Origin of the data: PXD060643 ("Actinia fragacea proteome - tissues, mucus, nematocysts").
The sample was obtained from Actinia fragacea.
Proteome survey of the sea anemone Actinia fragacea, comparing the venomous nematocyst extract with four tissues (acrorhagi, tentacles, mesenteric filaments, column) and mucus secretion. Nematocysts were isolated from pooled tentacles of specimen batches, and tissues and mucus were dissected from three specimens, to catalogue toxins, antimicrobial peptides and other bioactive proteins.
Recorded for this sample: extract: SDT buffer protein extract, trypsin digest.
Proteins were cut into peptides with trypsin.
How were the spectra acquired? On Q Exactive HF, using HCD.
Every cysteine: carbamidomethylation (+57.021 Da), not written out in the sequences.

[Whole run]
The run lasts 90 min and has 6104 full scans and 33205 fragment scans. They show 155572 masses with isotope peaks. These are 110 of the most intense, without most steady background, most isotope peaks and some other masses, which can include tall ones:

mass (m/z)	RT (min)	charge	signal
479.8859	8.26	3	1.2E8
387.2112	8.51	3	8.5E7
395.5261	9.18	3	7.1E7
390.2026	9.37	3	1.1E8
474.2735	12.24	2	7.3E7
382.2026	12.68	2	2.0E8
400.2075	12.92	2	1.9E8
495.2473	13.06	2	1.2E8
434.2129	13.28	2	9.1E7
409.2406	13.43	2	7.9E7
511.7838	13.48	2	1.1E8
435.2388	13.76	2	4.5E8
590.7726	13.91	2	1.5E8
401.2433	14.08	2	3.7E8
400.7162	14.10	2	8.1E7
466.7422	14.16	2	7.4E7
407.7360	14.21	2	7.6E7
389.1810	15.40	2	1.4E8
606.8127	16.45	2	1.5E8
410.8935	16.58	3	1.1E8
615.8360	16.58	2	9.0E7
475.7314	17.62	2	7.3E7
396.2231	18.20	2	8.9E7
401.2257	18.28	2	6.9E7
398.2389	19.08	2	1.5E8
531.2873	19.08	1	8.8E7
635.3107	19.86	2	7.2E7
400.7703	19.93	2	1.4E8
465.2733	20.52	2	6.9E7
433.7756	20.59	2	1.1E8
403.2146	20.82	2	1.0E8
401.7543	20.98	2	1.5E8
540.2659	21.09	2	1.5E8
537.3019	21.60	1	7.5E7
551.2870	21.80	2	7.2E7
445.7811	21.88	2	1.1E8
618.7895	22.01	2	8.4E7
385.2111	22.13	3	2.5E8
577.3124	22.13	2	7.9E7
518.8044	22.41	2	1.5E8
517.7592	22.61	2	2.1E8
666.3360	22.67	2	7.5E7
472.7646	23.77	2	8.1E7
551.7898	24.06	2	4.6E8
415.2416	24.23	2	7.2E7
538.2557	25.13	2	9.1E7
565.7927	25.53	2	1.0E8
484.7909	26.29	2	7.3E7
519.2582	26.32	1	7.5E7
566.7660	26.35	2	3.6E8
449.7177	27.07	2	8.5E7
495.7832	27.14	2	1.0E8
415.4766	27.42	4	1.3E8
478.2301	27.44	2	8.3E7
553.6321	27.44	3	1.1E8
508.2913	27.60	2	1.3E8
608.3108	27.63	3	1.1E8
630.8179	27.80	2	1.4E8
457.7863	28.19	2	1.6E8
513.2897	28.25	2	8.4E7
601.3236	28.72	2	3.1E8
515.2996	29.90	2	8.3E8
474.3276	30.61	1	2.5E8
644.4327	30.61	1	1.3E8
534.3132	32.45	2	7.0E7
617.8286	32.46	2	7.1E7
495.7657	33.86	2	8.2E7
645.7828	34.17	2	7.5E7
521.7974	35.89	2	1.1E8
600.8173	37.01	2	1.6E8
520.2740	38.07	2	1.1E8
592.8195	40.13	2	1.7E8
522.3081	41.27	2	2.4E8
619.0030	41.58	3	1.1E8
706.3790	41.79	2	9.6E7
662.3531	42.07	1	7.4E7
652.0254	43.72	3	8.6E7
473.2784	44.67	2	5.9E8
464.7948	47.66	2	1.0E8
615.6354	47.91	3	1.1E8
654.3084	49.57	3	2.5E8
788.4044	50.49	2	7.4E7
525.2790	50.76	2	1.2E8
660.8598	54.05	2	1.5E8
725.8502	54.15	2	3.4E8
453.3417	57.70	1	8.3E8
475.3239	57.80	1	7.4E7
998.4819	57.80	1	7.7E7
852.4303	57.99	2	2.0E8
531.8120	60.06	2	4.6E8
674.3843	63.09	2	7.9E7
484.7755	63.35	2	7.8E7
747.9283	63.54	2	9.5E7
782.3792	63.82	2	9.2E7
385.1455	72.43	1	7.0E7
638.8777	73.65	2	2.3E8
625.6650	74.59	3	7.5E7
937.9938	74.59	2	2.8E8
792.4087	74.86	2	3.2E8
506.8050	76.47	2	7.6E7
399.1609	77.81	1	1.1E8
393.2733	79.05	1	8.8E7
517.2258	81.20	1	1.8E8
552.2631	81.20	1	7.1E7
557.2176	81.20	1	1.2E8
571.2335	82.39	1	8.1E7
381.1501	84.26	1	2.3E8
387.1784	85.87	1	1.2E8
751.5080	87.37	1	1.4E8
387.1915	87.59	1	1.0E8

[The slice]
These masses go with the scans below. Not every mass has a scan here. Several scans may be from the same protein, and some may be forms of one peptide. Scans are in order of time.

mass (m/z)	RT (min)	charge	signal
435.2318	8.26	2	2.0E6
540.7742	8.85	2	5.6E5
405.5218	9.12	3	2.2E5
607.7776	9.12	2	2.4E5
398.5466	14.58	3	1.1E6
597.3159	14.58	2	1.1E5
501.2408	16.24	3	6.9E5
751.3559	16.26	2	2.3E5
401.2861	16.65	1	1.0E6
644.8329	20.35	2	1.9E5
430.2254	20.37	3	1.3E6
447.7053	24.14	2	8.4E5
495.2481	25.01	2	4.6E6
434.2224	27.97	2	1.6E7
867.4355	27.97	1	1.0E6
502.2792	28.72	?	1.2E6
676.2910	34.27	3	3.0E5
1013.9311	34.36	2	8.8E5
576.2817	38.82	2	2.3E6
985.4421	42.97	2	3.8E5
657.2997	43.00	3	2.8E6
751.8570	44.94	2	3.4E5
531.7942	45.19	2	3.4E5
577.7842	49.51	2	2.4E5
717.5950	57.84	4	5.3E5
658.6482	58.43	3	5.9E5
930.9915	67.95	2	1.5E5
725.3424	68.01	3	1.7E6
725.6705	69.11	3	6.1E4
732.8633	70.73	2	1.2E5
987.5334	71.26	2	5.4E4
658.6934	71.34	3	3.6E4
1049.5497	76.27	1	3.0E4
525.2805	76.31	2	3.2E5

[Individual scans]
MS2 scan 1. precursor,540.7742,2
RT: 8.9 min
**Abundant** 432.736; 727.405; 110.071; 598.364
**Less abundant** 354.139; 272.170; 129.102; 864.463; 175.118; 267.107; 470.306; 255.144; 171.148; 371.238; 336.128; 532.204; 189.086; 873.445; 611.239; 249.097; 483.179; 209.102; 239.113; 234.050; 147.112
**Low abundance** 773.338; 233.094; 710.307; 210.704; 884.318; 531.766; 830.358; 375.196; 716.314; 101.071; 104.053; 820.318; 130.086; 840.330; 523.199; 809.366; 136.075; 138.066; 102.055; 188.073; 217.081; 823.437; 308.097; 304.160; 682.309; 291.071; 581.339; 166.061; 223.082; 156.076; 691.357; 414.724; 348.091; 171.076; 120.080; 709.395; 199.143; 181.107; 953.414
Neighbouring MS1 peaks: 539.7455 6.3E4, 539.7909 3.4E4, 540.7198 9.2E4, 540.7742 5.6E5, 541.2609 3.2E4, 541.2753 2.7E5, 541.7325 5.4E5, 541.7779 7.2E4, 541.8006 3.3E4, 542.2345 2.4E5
Matched peaks: 175.118 (y1), 272.170 (y2), 371.238 (y3), 470.306 (y4), 598.364 (y5), 727.405 (y6), 864.463 (y7), 432.736 (y7(2+)), 217.081 (b2), 354.139 (b3), 483.179 (b4), 611.239 (b5), 710.307 (b6), 255.144 (y2-17), 581.339 (y5-17), 709.395 (y6-18), 336.128 (b3-18), 189.086 (a2), 682.309 (a6), 531.766 (parent-18(2+)), 171.148 (int. VV-28), 199.143 (int. VV), 239.113 (int. EH-28), 249.097 (int. EH-18), 267.107 (int. EH), 101.071 (immonium Q), 102.055 (immonium E), 110.071 (immonium H)
Sequence: SEHEQVVPR, firm

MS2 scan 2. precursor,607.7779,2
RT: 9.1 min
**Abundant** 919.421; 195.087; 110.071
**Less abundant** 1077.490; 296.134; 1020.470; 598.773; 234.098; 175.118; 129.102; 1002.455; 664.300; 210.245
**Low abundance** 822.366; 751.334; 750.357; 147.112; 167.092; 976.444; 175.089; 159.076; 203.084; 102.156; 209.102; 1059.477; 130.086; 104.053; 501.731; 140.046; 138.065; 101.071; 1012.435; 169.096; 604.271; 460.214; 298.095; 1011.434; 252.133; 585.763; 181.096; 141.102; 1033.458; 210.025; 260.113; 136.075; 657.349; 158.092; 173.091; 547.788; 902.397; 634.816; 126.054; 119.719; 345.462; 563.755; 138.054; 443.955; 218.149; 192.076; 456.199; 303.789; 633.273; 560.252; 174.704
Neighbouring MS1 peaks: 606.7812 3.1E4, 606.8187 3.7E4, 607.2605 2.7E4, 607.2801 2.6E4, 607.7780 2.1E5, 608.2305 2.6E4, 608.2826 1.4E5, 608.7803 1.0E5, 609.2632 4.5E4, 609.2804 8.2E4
Matched peaks: 175.118 (y1), 664.300 (y6), 751.334 (y7), 822.366 (y8), 919.421 (y9), 460.214 (y9(2+)), 1020.470 (y10), 1077.490 (y11), 195.087 (b2), 296.134 (b3), 158.092 (y1-17), 902.397 (y9-17), 1002.455 (y10-18), 501.731 (y10-18(2+)), 1059.477 (y11-18), 167.092 (a2), 598.773 (parent-18(2+)), 141.102 (int. PA-28), 159.076 (int. GT), 169.096 (int. PA), 110.071 (immonium H), 136.075 (immonium Y)
Sequence: HGTPASPGYGDR, firm

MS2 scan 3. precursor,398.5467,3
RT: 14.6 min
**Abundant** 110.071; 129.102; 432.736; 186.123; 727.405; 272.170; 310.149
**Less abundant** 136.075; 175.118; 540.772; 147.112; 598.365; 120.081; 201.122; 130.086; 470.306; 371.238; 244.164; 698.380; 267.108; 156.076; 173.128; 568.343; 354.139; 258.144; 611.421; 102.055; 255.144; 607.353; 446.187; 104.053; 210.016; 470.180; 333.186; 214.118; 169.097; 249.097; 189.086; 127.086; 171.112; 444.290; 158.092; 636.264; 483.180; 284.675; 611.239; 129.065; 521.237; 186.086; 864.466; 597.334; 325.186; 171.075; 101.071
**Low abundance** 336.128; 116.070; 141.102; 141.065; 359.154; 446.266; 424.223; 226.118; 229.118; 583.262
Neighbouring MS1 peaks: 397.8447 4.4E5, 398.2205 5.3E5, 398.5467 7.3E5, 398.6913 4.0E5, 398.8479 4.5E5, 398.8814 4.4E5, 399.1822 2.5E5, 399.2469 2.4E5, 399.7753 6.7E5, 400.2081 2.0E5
Relative to scan 1, this peptide measures about 113.08 Da heavier. Recurring here: scan 1's y1, y2, y3, y4, y5, y6, y7 and y7(2+).
Matched peaks: 175.118 (y1), 272.170 (y2), 371.238 (y3), 186.123 (y3(2+)), 470.306 (y4), 598.365 (y5), 727.405 (y6), 864.466 (y7), 432.736 (y7(2+)), 540.772 (y9(2+)), 201.122 (b2), 158.092 (y1-17), 255.144 (y2-17), 424.223 (y7-17(2+)), 173.128 (a2), 249.097 (int. EH-18), 267.108 (int. EH), 336.128 (int. SEH-18), 354.139 (int. SEH), 483.180 (int. SEHE), 101.071 (immonium Q), 102.055 (immonium E), 110.071 (immonium H)
Sequence: LSEHEQVVPR, firm

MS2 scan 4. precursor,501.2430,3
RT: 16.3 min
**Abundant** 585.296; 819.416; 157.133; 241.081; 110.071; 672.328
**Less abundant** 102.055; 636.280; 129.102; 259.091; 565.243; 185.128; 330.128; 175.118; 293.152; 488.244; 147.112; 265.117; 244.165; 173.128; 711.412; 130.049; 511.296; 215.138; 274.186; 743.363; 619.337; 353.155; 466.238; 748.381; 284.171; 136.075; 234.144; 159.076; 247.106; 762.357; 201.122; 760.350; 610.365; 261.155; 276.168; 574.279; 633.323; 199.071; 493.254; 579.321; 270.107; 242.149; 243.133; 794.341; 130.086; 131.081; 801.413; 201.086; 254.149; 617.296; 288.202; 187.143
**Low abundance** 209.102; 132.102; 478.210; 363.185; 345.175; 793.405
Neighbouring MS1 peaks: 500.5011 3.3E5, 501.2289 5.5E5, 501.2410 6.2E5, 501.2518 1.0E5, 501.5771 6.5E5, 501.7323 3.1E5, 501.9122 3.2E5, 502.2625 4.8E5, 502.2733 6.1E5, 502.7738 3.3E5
Matched peaks: 147.112 (y1), 234.144 (y2), 363.185 (y3), 478.210 (y4), 565.243 (y5), 636.280 (y6), 794.341 (y8), 353.155 (b3), 466.238 (b4), 579.321 (b5), 129.102 (y1-18), 130.086 (y1-17), 345.175 (y3-18), 199.071 (b2-17), 102.055 (immonium E), 110.071 (immonium H)
Sequence: TNHLIESAASDESK, firm

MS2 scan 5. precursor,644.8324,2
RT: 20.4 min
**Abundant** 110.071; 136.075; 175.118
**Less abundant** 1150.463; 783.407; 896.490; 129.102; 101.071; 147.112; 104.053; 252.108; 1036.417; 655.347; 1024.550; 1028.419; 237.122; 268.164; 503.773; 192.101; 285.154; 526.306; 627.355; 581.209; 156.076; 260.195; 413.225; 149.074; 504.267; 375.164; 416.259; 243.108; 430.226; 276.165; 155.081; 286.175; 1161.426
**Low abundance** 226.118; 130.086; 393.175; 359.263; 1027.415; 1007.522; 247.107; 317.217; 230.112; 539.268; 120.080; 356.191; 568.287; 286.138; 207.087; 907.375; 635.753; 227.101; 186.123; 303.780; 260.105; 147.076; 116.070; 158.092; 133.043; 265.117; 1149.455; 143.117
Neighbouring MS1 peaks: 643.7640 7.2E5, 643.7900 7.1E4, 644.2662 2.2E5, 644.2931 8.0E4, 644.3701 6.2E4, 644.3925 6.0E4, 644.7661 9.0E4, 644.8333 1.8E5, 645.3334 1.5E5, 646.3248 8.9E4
Matched peaks: 175.118 (y1), 276.165 (y2), 413.225 (y3), 526.306 (y4), 655.347 (y5), 783.407 (y6), 896.490 (y7), 1024.550 (y8), 265.117 (b2), 393.175 (b3), 158.092 (y1-17), 1007.522 (y8-17), 503.773 (y8-18(2+)), 504.267 (y8-17(2+)), 247.107 (b2-18), 375.164 (b3-18), 237.122 (a2), 230.112 (int. TQ), 101.071 (immonium Q), 110.071 (immonium H), 136.075 (immonium Y)
Sequence: YTQLQELHTR, firm

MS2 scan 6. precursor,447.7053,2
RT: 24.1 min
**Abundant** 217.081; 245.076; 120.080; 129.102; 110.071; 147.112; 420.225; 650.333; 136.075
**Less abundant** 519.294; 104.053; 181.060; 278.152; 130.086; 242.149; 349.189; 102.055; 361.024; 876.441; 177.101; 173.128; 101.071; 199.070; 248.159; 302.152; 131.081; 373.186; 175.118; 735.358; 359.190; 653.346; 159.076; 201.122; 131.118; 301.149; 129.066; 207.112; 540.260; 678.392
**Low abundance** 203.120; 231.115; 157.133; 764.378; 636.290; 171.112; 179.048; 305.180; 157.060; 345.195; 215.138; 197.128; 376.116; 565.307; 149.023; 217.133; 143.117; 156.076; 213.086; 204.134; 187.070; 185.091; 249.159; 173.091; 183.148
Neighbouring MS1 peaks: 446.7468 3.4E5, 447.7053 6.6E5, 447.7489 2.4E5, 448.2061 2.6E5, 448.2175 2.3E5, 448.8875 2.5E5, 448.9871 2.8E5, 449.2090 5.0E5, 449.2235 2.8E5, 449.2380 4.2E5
Matched peaks: 147.112 (y1), 278.152 (y2), 349.189 (y3), 420.225 (y4), 519.294 (y5), 650.333 (y6), 245.076 (b2), 376.116 (b3), 129.102 (y1-18), 130.086 (y1-17), 217.081 (a2), 242.149 (int. VAA), 302.152 (int. MVA), 373.186 (int. MVAA), 102.055 (immonium E), 104.053 (immonium M)
Sequence: DEMVAAMK, firm

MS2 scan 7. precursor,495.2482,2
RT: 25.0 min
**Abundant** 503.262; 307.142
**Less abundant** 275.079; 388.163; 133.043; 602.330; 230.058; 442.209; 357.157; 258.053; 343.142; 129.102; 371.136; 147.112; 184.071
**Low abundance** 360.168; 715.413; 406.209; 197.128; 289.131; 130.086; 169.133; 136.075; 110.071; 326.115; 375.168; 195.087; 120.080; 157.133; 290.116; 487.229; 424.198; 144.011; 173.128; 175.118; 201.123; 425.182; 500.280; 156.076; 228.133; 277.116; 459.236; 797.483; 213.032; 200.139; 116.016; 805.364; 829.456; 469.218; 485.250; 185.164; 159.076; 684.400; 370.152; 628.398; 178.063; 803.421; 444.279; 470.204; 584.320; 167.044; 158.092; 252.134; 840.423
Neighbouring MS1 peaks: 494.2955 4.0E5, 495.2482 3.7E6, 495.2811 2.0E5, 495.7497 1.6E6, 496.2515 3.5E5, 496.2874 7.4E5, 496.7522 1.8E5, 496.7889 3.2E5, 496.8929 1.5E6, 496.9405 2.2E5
Matched peaks: 147.112 (y1), 307.142 (y2), 406.209 (y3), 503.262 (y4), 252.134 (y4(2+)), 602.330 (y5), 715.413 (y6), 829.456 (y7), 275.079 (b2), 388.163 (b3), 487.229 (b4), 129.102 (y1-18), 130.086 (y1-17), 289.131 (y2-18), 290.116 (y2-17), 485.250 (y4-18), 258.053 (b2-17), 370.152 (b3-18), 371.136 (b3-17), 469.218 (b4-18), 470.204 (b4-17), 133.043 (a1), 360.168 (a3), 459.236 (a4), 169.133 (int. VP-28), 197.128 (int. VP), 200.139 (int. NL-28), 228.133 (int. NL), 357.157 (int. PVC)
Sequence: CNLVPVCK, firm

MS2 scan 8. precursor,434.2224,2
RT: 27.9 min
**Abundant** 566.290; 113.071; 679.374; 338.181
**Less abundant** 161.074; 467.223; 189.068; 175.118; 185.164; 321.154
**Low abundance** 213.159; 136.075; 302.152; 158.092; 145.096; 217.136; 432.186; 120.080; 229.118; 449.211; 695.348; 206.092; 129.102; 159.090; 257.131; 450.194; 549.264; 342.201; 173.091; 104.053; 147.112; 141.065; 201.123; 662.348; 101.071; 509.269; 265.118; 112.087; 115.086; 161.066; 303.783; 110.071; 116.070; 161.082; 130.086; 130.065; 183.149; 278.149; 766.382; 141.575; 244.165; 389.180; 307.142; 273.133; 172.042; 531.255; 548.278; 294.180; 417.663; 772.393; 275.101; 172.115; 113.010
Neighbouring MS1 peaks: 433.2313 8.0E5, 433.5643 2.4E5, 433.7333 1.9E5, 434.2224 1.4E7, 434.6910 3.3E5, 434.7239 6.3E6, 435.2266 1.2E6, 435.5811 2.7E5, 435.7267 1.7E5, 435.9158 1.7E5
Matched peaks: 175.118 (y1), 338.181 (y2), 467.223 (y3), 566.290 (y4), 679.374 (y5), 189.068 (b2), 302.152 (b3), 158.092 (y1-17), 321.154 (y2-17), 449.211 (y3-18), 450.194 (y3-17), 548.278 (y4-18), 549.264 (y4-17), 662.348 (y5-17), 161.074 (a2), 185.164 (int. IV-28), 201.123 (int. VE-28), 213.159 (int. IV), 229.118 (int. VE), 342.201 (int. IVE), 104.053 (immonium M), 112.087 (immonium R-17), 136.075 (immonium Y)
Sequence: GMIVEYR, firm

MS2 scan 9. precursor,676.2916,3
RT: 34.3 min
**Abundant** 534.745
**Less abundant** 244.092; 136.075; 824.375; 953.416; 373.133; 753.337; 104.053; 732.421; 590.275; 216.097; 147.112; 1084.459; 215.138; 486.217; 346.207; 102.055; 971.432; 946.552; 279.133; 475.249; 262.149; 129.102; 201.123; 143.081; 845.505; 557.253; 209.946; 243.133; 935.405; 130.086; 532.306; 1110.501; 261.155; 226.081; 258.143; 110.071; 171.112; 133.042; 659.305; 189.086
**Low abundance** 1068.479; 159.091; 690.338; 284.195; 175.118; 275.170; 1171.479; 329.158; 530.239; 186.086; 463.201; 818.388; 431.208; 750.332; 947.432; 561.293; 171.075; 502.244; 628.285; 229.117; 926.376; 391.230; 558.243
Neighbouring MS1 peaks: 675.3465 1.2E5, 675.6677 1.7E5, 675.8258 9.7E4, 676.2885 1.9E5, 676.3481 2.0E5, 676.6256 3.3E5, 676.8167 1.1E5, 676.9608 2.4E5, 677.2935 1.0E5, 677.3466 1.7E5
Matched peaks: 147.112 (y1), 275.170 (y2), 346.207 (y3), 475.249 (y4), 590.275 (y5), 753.337 (y6), 824.375 (y7), 953.416 (y8), 1084.459 (y9), 1171.479 (y10), 244.092 (b2), 373.133 (b3), 486.217 (b4), 557.253 (b5), 628.285 (b6), 129.102 (y1-18), 130.086 (y1-17), 258.143 (y2-17), 935.405 (y8-18), 226.081 (b2-18), 926.376 (b9-17), 216.097 (a2), 143.081 (int. AA), 186.086 (int. AN), 215.138 (int. EI-28), 243.133 (int. EI), 102.055 (immonium E), 104.053 (immonium M), 136.075 (immonium Y)
Sequence: NEEIAANNSMEAYDEAQK, firm

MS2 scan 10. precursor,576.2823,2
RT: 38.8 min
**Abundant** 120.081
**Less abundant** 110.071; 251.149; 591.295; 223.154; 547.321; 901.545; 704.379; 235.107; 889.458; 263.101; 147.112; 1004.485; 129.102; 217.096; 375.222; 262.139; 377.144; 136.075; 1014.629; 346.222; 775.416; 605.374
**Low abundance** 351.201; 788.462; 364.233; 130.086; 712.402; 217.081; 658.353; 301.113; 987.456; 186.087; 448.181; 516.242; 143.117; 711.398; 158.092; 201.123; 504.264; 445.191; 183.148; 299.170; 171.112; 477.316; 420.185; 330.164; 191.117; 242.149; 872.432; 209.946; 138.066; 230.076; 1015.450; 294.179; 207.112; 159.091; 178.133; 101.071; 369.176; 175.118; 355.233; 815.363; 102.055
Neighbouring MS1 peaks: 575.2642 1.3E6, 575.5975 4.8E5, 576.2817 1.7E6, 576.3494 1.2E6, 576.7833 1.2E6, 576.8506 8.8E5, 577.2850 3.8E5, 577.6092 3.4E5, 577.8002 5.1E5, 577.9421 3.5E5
Matched peaks: 147.112 (y1), 262.139 (y2), 375.222 (y3), 504.264 (y4), 591.295 (y5), 704.379 (y6), 775.416 (y7), 889.458 (y8), 1004.485 (y9), 263.101 (b2), 377.144 (b3), 448.181 (b4), 129.102 (y1-18), 130.086 (y1-17), 235.107 (a2), 420.185 (a4), 158.092 (int. NA-28), 186.087 (int. NA), 201.123 (int. IS), 217.081 (int. SE), 230.076 (int. DN), 299.170 (int. NAI), 301.113 (int. DNA), 330.164 (int. ISE), 445.191 (int. SELD), 102.055 (immonium E), 120.081 (immonium F)
Sequence: FDNAISELDK, firm

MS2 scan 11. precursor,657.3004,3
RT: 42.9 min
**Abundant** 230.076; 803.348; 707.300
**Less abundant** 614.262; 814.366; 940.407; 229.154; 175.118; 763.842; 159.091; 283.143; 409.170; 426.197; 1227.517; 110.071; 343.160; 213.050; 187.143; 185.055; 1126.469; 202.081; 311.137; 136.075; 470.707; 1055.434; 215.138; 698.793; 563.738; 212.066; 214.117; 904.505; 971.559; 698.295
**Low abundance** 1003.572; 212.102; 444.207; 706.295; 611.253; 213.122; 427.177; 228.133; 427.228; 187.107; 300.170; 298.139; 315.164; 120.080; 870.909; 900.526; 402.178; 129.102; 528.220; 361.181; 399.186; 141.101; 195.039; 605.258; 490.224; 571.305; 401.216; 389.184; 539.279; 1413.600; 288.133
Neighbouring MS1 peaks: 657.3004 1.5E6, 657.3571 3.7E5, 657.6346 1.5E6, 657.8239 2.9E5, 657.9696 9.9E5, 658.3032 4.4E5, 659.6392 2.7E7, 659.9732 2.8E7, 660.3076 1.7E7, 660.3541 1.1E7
Matched peaks: 175.118 (y1), 361.181 (y3), 490.224 (y4), 706.295 (y6), 803.348 (y7), 402.178 (y7(2+)), 940.407 (y8), 470.707 (y8(2+)), 1055.434 (y9), 528.220 (y9(2+)), 1126.469 (y10), 563.738 (y10(2+)), 1227.517 (y11), 614.262 (y11(2+)), 1413.600 (y12), 707.300 (y12(2+)), 763.842 (y13(2+)), 814.366 (y14(2+)), 870.909 (y15(2+)), 230.076 (b2), 343.160 (b3), 444.207 (b4), 605.258 (y11-18(2+)), 698.295 (y12-18(2+)), 698.793 (y12-17(2+)), 212.066 (b2-18), 213.050 (b2-17), 426.197 (b4-18), 427.177 (b4-17), 539.279 (b5-18), 202.081 (a2), 315.164 (a3), 187.143 (int. LT-28), 215.138 (int. LT), 228.133 (int. NL), 288.133 (int. WT), 300.170 (int. LW), 401.216 (int. TLW), 110.071 (immonium H), 159.091 (immonium W)
Sequence: DNLTLWTADHPSEEADR, firm

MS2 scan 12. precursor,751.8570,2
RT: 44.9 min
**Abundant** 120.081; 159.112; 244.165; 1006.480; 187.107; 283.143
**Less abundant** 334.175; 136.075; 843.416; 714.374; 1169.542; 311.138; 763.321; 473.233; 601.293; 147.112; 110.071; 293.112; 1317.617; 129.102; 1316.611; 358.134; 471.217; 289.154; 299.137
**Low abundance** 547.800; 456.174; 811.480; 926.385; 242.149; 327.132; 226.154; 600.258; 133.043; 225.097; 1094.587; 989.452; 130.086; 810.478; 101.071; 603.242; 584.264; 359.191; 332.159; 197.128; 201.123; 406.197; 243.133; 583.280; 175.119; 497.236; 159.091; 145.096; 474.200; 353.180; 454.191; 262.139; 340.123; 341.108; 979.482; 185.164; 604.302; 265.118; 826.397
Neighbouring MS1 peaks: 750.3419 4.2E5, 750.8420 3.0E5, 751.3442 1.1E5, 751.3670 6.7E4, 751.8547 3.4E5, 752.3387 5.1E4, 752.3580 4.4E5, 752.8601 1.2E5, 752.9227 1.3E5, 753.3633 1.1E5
Matched peaks: 147.112 (y1), 244.165 (y2), 359.191 (y3), 473.233 (y4), 601.293 (y5), 714.374 (y6), 843.416 (y7), 1006.480 (y8), 1169.542 (y9), 1316.611 (y10), 187.107 (b2), 334.175 (b3), 497.236 (b4), 129.102 (y1-18), 130.086 (y1-17), 226.154 (y2-18), 583.280 (y5-18), 584.264 (y5-17), 826.397 (y7-17), 989.452 (y8-17), 159.112 (a2), 242.149 (int. IQ), 243.133 (int. EI), 265.118 (int. YE-28), 283.143 (int. FY-28), 293.112 (int. YE), 299.137 (int. YY-28), 311.138 (int. FY), 327.132 (int. YY), 358.134 (int. QND), 406.197 (int. YEI), 456.174 (int. YYE), 471.217 (int. IQND), 474.200 (int. FYY), 603.242 (int. FYYE), 101.071 (immonium Q), 120.081 (immonium F), 136.075 (immonium Y), 1317.617 (y10 M+1)
Sequence: SVFYYEIQNDPK, firm

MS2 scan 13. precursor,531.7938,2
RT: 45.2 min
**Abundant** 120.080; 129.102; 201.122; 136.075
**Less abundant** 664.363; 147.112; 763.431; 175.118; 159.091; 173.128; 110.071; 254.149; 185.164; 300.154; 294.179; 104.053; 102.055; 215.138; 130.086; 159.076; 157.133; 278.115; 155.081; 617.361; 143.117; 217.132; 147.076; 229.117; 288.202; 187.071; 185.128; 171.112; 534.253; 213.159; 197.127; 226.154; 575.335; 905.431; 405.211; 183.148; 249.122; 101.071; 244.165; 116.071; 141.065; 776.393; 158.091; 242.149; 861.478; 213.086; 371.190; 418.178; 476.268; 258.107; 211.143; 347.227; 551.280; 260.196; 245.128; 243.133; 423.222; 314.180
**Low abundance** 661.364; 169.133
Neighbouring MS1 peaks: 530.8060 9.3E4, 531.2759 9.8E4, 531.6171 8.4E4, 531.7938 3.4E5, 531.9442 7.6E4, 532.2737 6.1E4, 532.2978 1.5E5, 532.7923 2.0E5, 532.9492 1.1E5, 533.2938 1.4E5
Matched peaks: 147.112 (y1), 294.179 (y2), 423.222 (y3), 551.280 (y4), 664.363 (y5), 763.431 (y6), 187.071 (b2), 300.154 (b3), 129.102 (y1-18), 130.086 (y1-17), 405.211 (y3-18), 534.253 (y4-17), 159.076 (a2), 371.190 (int. LQE), 101.071 (immonium Q), 102.055 (immonium E), 120.080 (immonium F)
Sequence: ADIVLQEFK, firm

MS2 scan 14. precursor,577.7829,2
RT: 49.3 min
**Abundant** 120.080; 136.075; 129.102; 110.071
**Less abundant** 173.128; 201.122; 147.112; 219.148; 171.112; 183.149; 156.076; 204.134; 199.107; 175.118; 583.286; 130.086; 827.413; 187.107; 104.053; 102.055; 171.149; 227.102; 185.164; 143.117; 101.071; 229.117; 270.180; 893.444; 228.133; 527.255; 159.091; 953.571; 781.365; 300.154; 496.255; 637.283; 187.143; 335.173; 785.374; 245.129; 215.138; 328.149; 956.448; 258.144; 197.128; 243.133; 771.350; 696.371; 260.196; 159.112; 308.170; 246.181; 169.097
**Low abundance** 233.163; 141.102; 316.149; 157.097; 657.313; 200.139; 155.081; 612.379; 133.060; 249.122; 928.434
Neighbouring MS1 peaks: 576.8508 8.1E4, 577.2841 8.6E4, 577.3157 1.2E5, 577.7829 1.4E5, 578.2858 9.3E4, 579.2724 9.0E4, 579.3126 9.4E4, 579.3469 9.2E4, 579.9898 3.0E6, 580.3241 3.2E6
Matched peaks: nothing assigned
Sequence: unassigned

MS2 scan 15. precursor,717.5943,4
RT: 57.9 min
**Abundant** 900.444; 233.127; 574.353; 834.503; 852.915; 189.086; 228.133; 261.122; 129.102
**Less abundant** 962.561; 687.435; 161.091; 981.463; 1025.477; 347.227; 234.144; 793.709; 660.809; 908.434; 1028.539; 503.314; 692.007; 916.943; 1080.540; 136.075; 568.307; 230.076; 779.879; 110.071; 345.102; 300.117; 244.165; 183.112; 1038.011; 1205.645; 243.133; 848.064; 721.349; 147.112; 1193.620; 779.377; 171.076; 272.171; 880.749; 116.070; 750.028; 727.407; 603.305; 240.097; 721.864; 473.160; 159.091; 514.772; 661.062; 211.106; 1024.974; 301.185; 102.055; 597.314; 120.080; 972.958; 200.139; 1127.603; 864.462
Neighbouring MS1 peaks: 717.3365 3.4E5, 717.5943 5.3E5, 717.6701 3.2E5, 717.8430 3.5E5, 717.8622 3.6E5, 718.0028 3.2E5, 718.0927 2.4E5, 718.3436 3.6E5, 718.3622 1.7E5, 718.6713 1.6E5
Matched peaks: 272.171 (y2), 727.407 (y6), 864.462 (y7), 1080.540 (y9), 1193.620 (y10), 597.314 (y10(2+)), 692.007 (y17(3+)), 750.028 (y19(3+)), 793.709 (y20(3+)), 848.064 (y21(3+)), 228.133 (b2), 211.106 (b2-17), 200.139 (a2), 102.055 (immonium E), 110.071 (immonium H), 136.075 (immonium Y)
Sequence: INPYMSSPCHIEMILSEHEQVVPR selected as M+1, good

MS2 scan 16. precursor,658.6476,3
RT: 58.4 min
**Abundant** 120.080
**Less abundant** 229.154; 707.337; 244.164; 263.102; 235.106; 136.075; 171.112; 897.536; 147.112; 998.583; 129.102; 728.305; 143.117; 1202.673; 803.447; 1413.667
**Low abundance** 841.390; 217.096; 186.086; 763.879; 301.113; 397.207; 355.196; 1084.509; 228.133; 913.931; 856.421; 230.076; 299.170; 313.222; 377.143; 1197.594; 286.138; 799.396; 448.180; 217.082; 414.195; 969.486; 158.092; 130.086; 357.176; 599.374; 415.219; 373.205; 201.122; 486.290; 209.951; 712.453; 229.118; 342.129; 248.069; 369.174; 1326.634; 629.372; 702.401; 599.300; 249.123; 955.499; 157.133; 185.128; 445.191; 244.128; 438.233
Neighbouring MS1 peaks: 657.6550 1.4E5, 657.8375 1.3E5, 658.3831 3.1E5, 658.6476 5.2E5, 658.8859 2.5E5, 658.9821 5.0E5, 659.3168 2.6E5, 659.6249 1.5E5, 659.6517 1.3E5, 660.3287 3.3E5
Against scan 10, the neutral mass is about 822.37 Da heavier. The peaks in common include scan 10's b2, b3, b4 and y1. Moved by the same mass: that scan's y2 to 1084.509 (y9 here), y3 to 1197.594 (y10 here), y4 to 1326.634 (y11 here), y5 to 1413.667 (y12 here).
Matched peaks: 147.112 (y1), 397.207 (y3), 728.305 (y6), 841.390 (y7), 969.486 (y8), 1084.509 (y9), 1197.594 (y10), 599.300 (y10(2+)), 1326.634 (y11), 1413.667 (y12), 707.337 (y12(2+)), 763.879 (y13(2+)), 799.396 (y14(2+)), 856.421 (y15(2+)), 913.931 (y16(2+)), 263.102 (b2), 377.143 (b3), 448.180 (b4), 129.102 (y1-18), 130.086 (y1-17), 235.106 (a2), 157.133 (int. AI-28), 158.092 (int. NA-28), 185.128 (int. AI), 186.086 (int. NA), 201.122 (int. IS), 217.082 (int. SE), 229.118 (int. LD), 230.076 (int. DN), 244.128 (int. DK), 299.170 (int. NAI), 301.113 (int. DNA), 414.195 (int. DNAI), 445.191 (int. SELD), 120.080 (immonium F), 136.075 (immonium Y)
Sequence: FDNAISELDKLSEDSYK, firm

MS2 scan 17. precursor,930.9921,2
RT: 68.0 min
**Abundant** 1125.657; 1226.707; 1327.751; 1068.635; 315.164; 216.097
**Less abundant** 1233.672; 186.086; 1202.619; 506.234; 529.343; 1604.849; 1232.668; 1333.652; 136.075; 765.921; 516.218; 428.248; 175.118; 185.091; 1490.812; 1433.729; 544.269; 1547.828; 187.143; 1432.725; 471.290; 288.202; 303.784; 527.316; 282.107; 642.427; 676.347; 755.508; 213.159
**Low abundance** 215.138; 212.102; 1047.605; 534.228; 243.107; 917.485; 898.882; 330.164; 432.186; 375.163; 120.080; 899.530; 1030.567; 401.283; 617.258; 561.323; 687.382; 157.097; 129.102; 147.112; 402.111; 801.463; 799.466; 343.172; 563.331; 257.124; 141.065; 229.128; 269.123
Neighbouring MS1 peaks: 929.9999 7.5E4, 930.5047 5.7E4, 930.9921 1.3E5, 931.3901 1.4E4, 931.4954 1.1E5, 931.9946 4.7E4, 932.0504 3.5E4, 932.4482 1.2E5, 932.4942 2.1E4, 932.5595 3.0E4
Matched peaks: 175.118 (y1), 288.202 (y2), 401.283 (y3), 529.343 (y4), 642.427 (y5), 755.508 (y6), 1068.635 (y9), 1125.657 (y10), 563.331 (y10(2+)), 1226.707 (y11), 1327.751 (y12), 1490.812 (y13), 1547.828 (y14), 1604.849 (y15), 186.086 (b3), 257.124 (b4), 534.228 (b7), 516.218 (b7-18), 229.128 (a4), 506.234 (a7), 157.097 (int. PS-28), 185.091 (int. PS), 330.164 (int. SEL), 136.075 (immonium Y)
Sequence: GGAAGGYTTGPSELIQILR, firm

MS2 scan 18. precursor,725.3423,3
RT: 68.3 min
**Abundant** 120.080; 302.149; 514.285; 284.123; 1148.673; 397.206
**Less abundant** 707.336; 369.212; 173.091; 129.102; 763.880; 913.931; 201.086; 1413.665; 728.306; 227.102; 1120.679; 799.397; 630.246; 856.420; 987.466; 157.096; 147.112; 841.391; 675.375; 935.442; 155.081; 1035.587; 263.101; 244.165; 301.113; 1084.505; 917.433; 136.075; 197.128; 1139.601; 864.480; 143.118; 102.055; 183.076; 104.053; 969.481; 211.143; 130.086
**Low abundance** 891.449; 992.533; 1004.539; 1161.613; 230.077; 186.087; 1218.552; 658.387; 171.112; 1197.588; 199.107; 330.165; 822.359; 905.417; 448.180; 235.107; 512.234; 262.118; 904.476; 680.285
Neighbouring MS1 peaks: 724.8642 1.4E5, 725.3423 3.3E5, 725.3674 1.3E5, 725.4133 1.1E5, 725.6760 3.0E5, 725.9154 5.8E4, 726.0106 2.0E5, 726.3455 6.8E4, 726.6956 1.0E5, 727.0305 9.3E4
Compared with scan 16, the neutral mass is about 200.08 Da heavier. Recurring here: that scan's y9, y10, y12, y12(2+), y13(2+), y14(2+), y15(2+) and y16(2+).
Matched peaks: 147.112 (y1), 397.206 (y3), 199.107 (y3(2+)), 512.234 (y4), 728.306 (y6), 841.391 (y7), 969.481 (y8), 1084.505 (y9), 1197.588 (y10), 1413.665 (y12), 707.336 (y12(2+)), 763.880 (y13(2+)), 799.397 (y14(2+)), 856.420 (y15(2+)), 913.931 (y16(2+)), 987.466 (y17(2+)), 201.086 (b2), 129.102 (y1-18), 130.086 (y1-17), 905.417 (y16-17(2+)), 183.076 (b2-18), 630.246 (b6-18), 102.055 (a1), 173.091 (a2), 186.087 (int. NA), 230.077 (int. DN), 235.107 (int. FD-28), 263.101 (int. FD), 301.113 (int. DNA), 330.165 (int. ISE), 448.180 (int. AFDN), 120.080 (immonium F), 136.075 (immonium Y)
Sequence: EAFDNAISELDKLSEDSYK, firm

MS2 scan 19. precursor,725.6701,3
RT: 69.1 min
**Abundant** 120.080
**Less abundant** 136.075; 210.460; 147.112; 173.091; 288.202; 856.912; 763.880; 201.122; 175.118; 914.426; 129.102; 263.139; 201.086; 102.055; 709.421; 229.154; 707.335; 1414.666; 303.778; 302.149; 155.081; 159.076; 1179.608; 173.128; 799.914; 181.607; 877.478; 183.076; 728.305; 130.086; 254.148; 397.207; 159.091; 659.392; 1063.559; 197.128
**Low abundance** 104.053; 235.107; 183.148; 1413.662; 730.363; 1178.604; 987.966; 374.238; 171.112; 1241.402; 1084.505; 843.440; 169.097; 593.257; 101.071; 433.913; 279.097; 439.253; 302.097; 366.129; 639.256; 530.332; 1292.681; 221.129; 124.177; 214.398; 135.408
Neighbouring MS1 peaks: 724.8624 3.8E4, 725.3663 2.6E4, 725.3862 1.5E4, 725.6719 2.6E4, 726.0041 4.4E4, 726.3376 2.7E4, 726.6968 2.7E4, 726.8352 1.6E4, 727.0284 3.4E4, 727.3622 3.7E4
Compared with scan 18, this peptide measures about 0.98 Da heavier. Shared peaks include scan 18's b2, y1, y3, y6, y9, y12, y12(2+) and y13(2+). Moved by the same mass, divided by the ion's charge: that scan's y15(2+) to 856.912, y16(2+) to 914.426, y17(2+) to 987.966.
Matched peaks: 147.112 (y1), 397.207 (y3), 728.305 (y6), 1084.505 (y9), 1413.662 (y12), 707.335 (y12(2+)), 763.880 (y13(2+)), 856.912 (y15(2+)), 914.426 (y16(2+)), 987.966 (y17(2+)), 201.086 (b2), 129.102 (y1-18), 130.086 (y1-17), 183.076 (b2-18), 102.055 (a1), 173.091 (a2), 173.128 (int. IS-28), 201.122 (int. IS), 302.097 (int. DN(deam)A), 366.129 (int. DSY), 120.080 (immonium F), 136.075 (immonium Y), 1414.666 (y12 M+1)
Sequence: EAFDN(deam)AISELDKLSEDSYK, good

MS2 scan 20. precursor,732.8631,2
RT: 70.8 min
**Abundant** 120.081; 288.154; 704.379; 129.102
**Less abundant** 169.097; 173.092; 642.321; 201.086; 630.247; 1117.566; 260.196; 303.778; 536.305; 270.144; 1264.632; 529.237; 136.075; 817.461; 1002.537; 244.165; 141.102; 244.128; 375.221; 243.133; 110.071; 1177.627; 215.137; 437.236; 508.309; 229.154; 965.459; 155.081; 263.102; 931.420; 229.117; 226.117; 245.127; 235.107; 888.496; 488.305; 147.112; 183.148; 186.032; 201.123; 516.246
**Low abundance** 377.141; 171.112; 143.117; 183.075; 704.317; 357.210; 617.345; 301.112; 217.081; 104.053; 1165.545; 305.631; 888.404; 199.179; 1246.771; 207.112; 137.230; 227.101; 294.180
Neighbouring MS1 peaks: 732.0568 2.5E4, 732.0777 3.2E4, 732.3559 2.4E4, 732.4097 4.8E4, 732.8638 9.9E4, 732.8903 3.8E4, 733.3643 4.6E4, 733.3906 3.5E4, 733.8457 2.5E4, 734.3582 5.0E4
Compared with scan 18, this peptide measures about 709.29 Da lighter. Recurring here: that scan's b2. Shifted by that mass: scan 18's y9 to 375.221 (y3 here), y10 to 488.305 (y4 here), y12 to 704.379 (y6 here).
Matched peaks: 260.196 (y2), 375.221 (y3), 488.305 (y4), 617.345 (y5), 704.379 (y6), 817.461 (y7), 888.496 (y8), 1002.537 (y9), 1117.566 (y10), 1264.632 (y11), 201.086 (b2), 357.210 (y3-18), 183.075 (b2-18), 630.247 (b6-18), 173.092 (a2), 301.112 (int. DNA), 377.141 (int. FDN), 120.081 (immonium F)
Sequence: EAFDNAISELDKL, firm

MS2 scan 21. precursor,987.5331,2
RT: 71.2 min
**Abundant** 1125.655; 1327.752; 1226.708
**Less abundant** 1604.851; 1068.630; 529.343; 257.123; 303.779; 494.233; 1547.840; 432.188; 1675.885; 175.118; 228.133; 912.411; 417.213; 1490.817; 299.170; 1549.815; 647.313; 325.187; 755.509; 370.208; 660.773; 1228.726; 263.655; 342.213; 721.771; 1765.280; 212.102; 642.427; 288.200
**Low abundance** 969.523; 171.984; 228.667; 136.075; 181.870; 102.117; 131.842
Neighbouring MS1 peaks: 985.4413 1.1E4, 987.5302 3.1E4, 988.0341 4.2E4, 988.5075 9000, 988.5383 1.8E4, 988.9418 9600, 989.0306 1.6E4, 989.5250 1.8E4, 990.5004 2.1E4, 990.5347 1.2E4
Relative to scan 17, this peptide measures about 113.08 Da heavier. The peaks in common include that scan's y6, y9, y10, y11, y12, y13, y14 and y15. Shifted by that mass: scan 17's b3 to 299.170 (b4 here), b4 to 370.208 (b5 here), b7 to 647.313 (b8 here).
Matched peaks: 175.118 (y1), 288.200 (y2), 529.343 (y4), 642.427 (y5), 755.509 (y6), 1068.630 (y9), 1125.655 (y10), 1226.708 (y11), 1327.752 (y12), 1490.817 (y13), 1547.840 (y14), 1604.851 (y15), 1675.885 (y16), 228.133 (b3), 299.170 (b4), 370.208 (b5), 647.313 (b8), 342.213 (a5), 257.123 (int. GGAA), 136.075 (immonium Y)
Sequence: LGGAAGGYTTGPSELIQILR, firm

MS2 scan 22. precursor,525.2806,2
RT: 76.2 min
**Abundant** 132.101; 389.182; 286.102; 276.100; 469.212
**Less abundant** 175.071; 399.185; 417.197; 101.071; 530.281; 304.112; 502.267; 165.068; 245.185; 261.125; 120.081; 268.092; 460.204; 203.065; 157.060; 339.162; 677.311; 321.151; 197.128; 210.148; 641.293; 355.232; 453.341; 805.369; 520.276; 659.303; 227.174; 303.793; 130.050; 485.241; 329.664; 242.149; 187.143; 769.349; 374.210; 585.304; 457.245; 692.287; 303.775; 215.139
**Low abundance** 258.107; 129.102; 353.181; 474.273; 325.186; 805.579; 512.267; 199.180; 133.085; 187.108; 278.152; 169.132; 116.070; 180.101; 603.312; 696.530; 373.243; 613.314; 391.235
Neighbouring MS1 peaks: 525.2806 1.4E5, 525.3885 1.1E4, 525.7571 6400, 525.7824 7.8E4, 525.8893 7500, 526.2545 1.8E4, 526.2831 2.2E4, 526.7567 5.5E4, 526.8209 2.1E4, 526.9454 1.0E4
Matched peaks: 132.101 (y1), 245.185 (y2), 373.243 (y3), 520.276 (y4), 203.065 (b2), 304.112 (b3), 417.197 (b4), 530.281 (b5), 677.311 (b6), 805.369 (b7), 227.174 (y2-18), 355.232 (y3-18), 502.267 (y4-18), 286.102 (b3-18), 399.185 (b4-18), 512.267 (b5-18), 613.314 (b6-64), 659.303 (b6-18), 175.071 (a2), 374.210 (int. LIM(ox)), 389.182 (int. IM(ox)Q), 101.071 (immonium Q)
Sequence: DSTLIM(ox)QLL, firm

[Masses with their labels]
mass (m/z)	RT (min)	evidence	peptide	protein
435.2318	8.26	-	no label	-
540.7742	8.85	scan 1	SEHEQVVPR	Large ribosomal subunit protein uL22 (A0A6P8HZM7)
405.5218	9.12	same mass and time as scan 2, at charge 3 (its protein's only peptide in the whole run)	HGTPASPGYGDR	Golgin subfamily A member 4-like isoform X1 (A0A6P8IP34) (rests on one peptide)
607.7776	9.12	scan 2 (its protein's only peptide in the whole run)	HGTPASPGYGDR	Golgin subfamily A member 4-like isoform X1 (A0A6P8IP34) (rests on one peptide)
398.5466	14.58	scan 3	LSEHEQVVPR	Large ribosomal subunit protein uL22 (A0A6P8HZM7)
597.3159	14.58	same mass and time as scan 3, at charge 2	LSEHEQVVPR	Large ribosomal subunit protein uL22 (A0A6P8HZM7)
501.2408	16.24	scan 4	TNHLIESAASDESK	14-3-3-like protein (A0A6P8IWK4)
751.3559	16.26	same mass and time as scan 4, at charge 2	TNHLIESAASDESK	14-3-3-like protein (A0A6P8IWK4)
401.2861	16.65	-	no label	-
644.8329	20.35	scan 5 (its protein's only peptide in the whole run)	YTQLQELHTR	Glutathione peroxidase (A0A6P8IP98) (rests on one peptide)
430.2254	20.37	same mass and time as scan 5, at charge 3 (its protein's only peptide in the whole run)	YTQLQELHTR	Glutathione peroxidase (A0A6P8IP98) (rests on one peptide)
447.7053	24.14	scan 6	DEMVAAMK	14-3-3-like protein (A0A6P8IWK4)
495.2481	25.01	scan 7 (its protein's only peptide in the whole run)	CNLVPVCK	Serine/arginine repetitive matrix protein 1-like isoform X1 (A0A6P8I8B3) (rests on one peptide)
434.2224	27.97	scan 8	GMIVEYR	14-3-3-like protein (A0A6P8IWK4)
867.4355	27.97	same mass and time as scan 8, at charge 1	GMIVEYR	14-3-3-like protein (A0A6P8IWK4)
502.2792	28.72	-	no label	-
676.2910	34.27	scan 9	NEEIAANNSMEAYDEAQK	14-3-3-like protein (A0A6P8IWK4)
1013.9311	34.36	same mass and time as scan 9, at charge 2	NEEIAANNSMEAYDEAQK	14-3-3-like protein (A0A6P8IWK4)
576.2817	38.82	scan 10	FDNAISELDK	14-3-3-like protein (A0A6P8IWK4)
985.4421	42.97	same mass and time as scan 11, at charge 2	DNLTLWTADHPSEEADR	14-3-3-like protein (A0A6P8IWK4)
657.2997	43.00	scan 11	DNLTLWTADHPSEEADR	14-3-3-like protein (A0A6P8IWK4)
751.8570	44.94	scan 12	SVFYYEIQNDPK	14-3-3-like protein (A0A6P8IWK4)
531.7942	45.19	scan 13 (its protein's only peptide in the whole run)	ADIVLQEFK	Beta-parvin-like (A0A6P8HGM1) (rests on one peptide)
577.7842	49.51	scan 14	no label	-
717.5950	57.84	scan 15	INPYMSSPCHIEMILSEHEQVVPR selected as M+1	Large ribosomal subunit protein uL22 (A0A6P8HZM7)
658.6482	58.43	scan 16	FDNAISELDKLSEDSYK	14-3-3-like protein (A0A6P8IWK4)
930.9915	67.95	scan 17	GGAAGGYTTGPSELIQILR	2-amino-3-ketobutyrate coenzyme A ligase, mitochondrial (A0A6P8J2K4)
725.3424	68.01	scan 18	EAFDNAISELDKLSEDSYK	14-3-3-like protein (A0A6P8IWK4)
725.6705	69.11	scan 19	EAFDN(deam)AISELDKLSEDSYK	14-3-3-like protein (A0A6P8IWK4)
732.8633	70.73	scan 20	EAFDNAISELDKL	14-3-3-like protein (A0A6P8IWK4)
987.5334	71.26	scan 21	LGGAAGGYTTGPSELIQILR	2-amino-3-ketobutyrate coenzyme A ligase, mitochondrial (A0A6P8J2K4)
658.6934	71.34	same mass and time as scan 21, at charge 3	LGGAAGGYTTGPSELIQILR	2-amino-3-ketobutyrate coenzyme A ligase, mitochondrial (A0A6P8J2K4)
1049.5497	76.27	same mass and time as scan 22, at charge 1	DSTLIM(ox)QLL	14-3-3-like protein (A0A6P8IWK4)
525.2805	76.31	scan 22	DSTLIM(ox)QLL	14-3-3-like protein (A0A6P8IWK4)

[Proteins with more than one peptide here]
- Scans 1, 3 and 15: 3 peptides of Large ribosomal subunit protein uL22 (LOC116294631, A0A6P8HZM7, Actinia tenebrosa). These scans cover residues 149-172 of its 196 residues.
- Scans 4, 6, 8, 9, 10, 11, 12, 16, 18, 19, 20 and 22: 11 peptides of 14-3-3-like protein (LOC116304787, A0A6P8IWK4, Actinia tenebrosa). These scans cover residues 21-28, 81-87, 106-119, 143-160, 181-192, 200-227 and 229-245 of its 260 residues.
- Scans 17 and 21: 2 peptides of 2-amino-3-ketobutyrate coenzyme A ligase, mitochondrial (LOC116306389, A0A6P8J2K4, Actinia tenebrosa). These scans cover residues 270-289 of its 424 residues.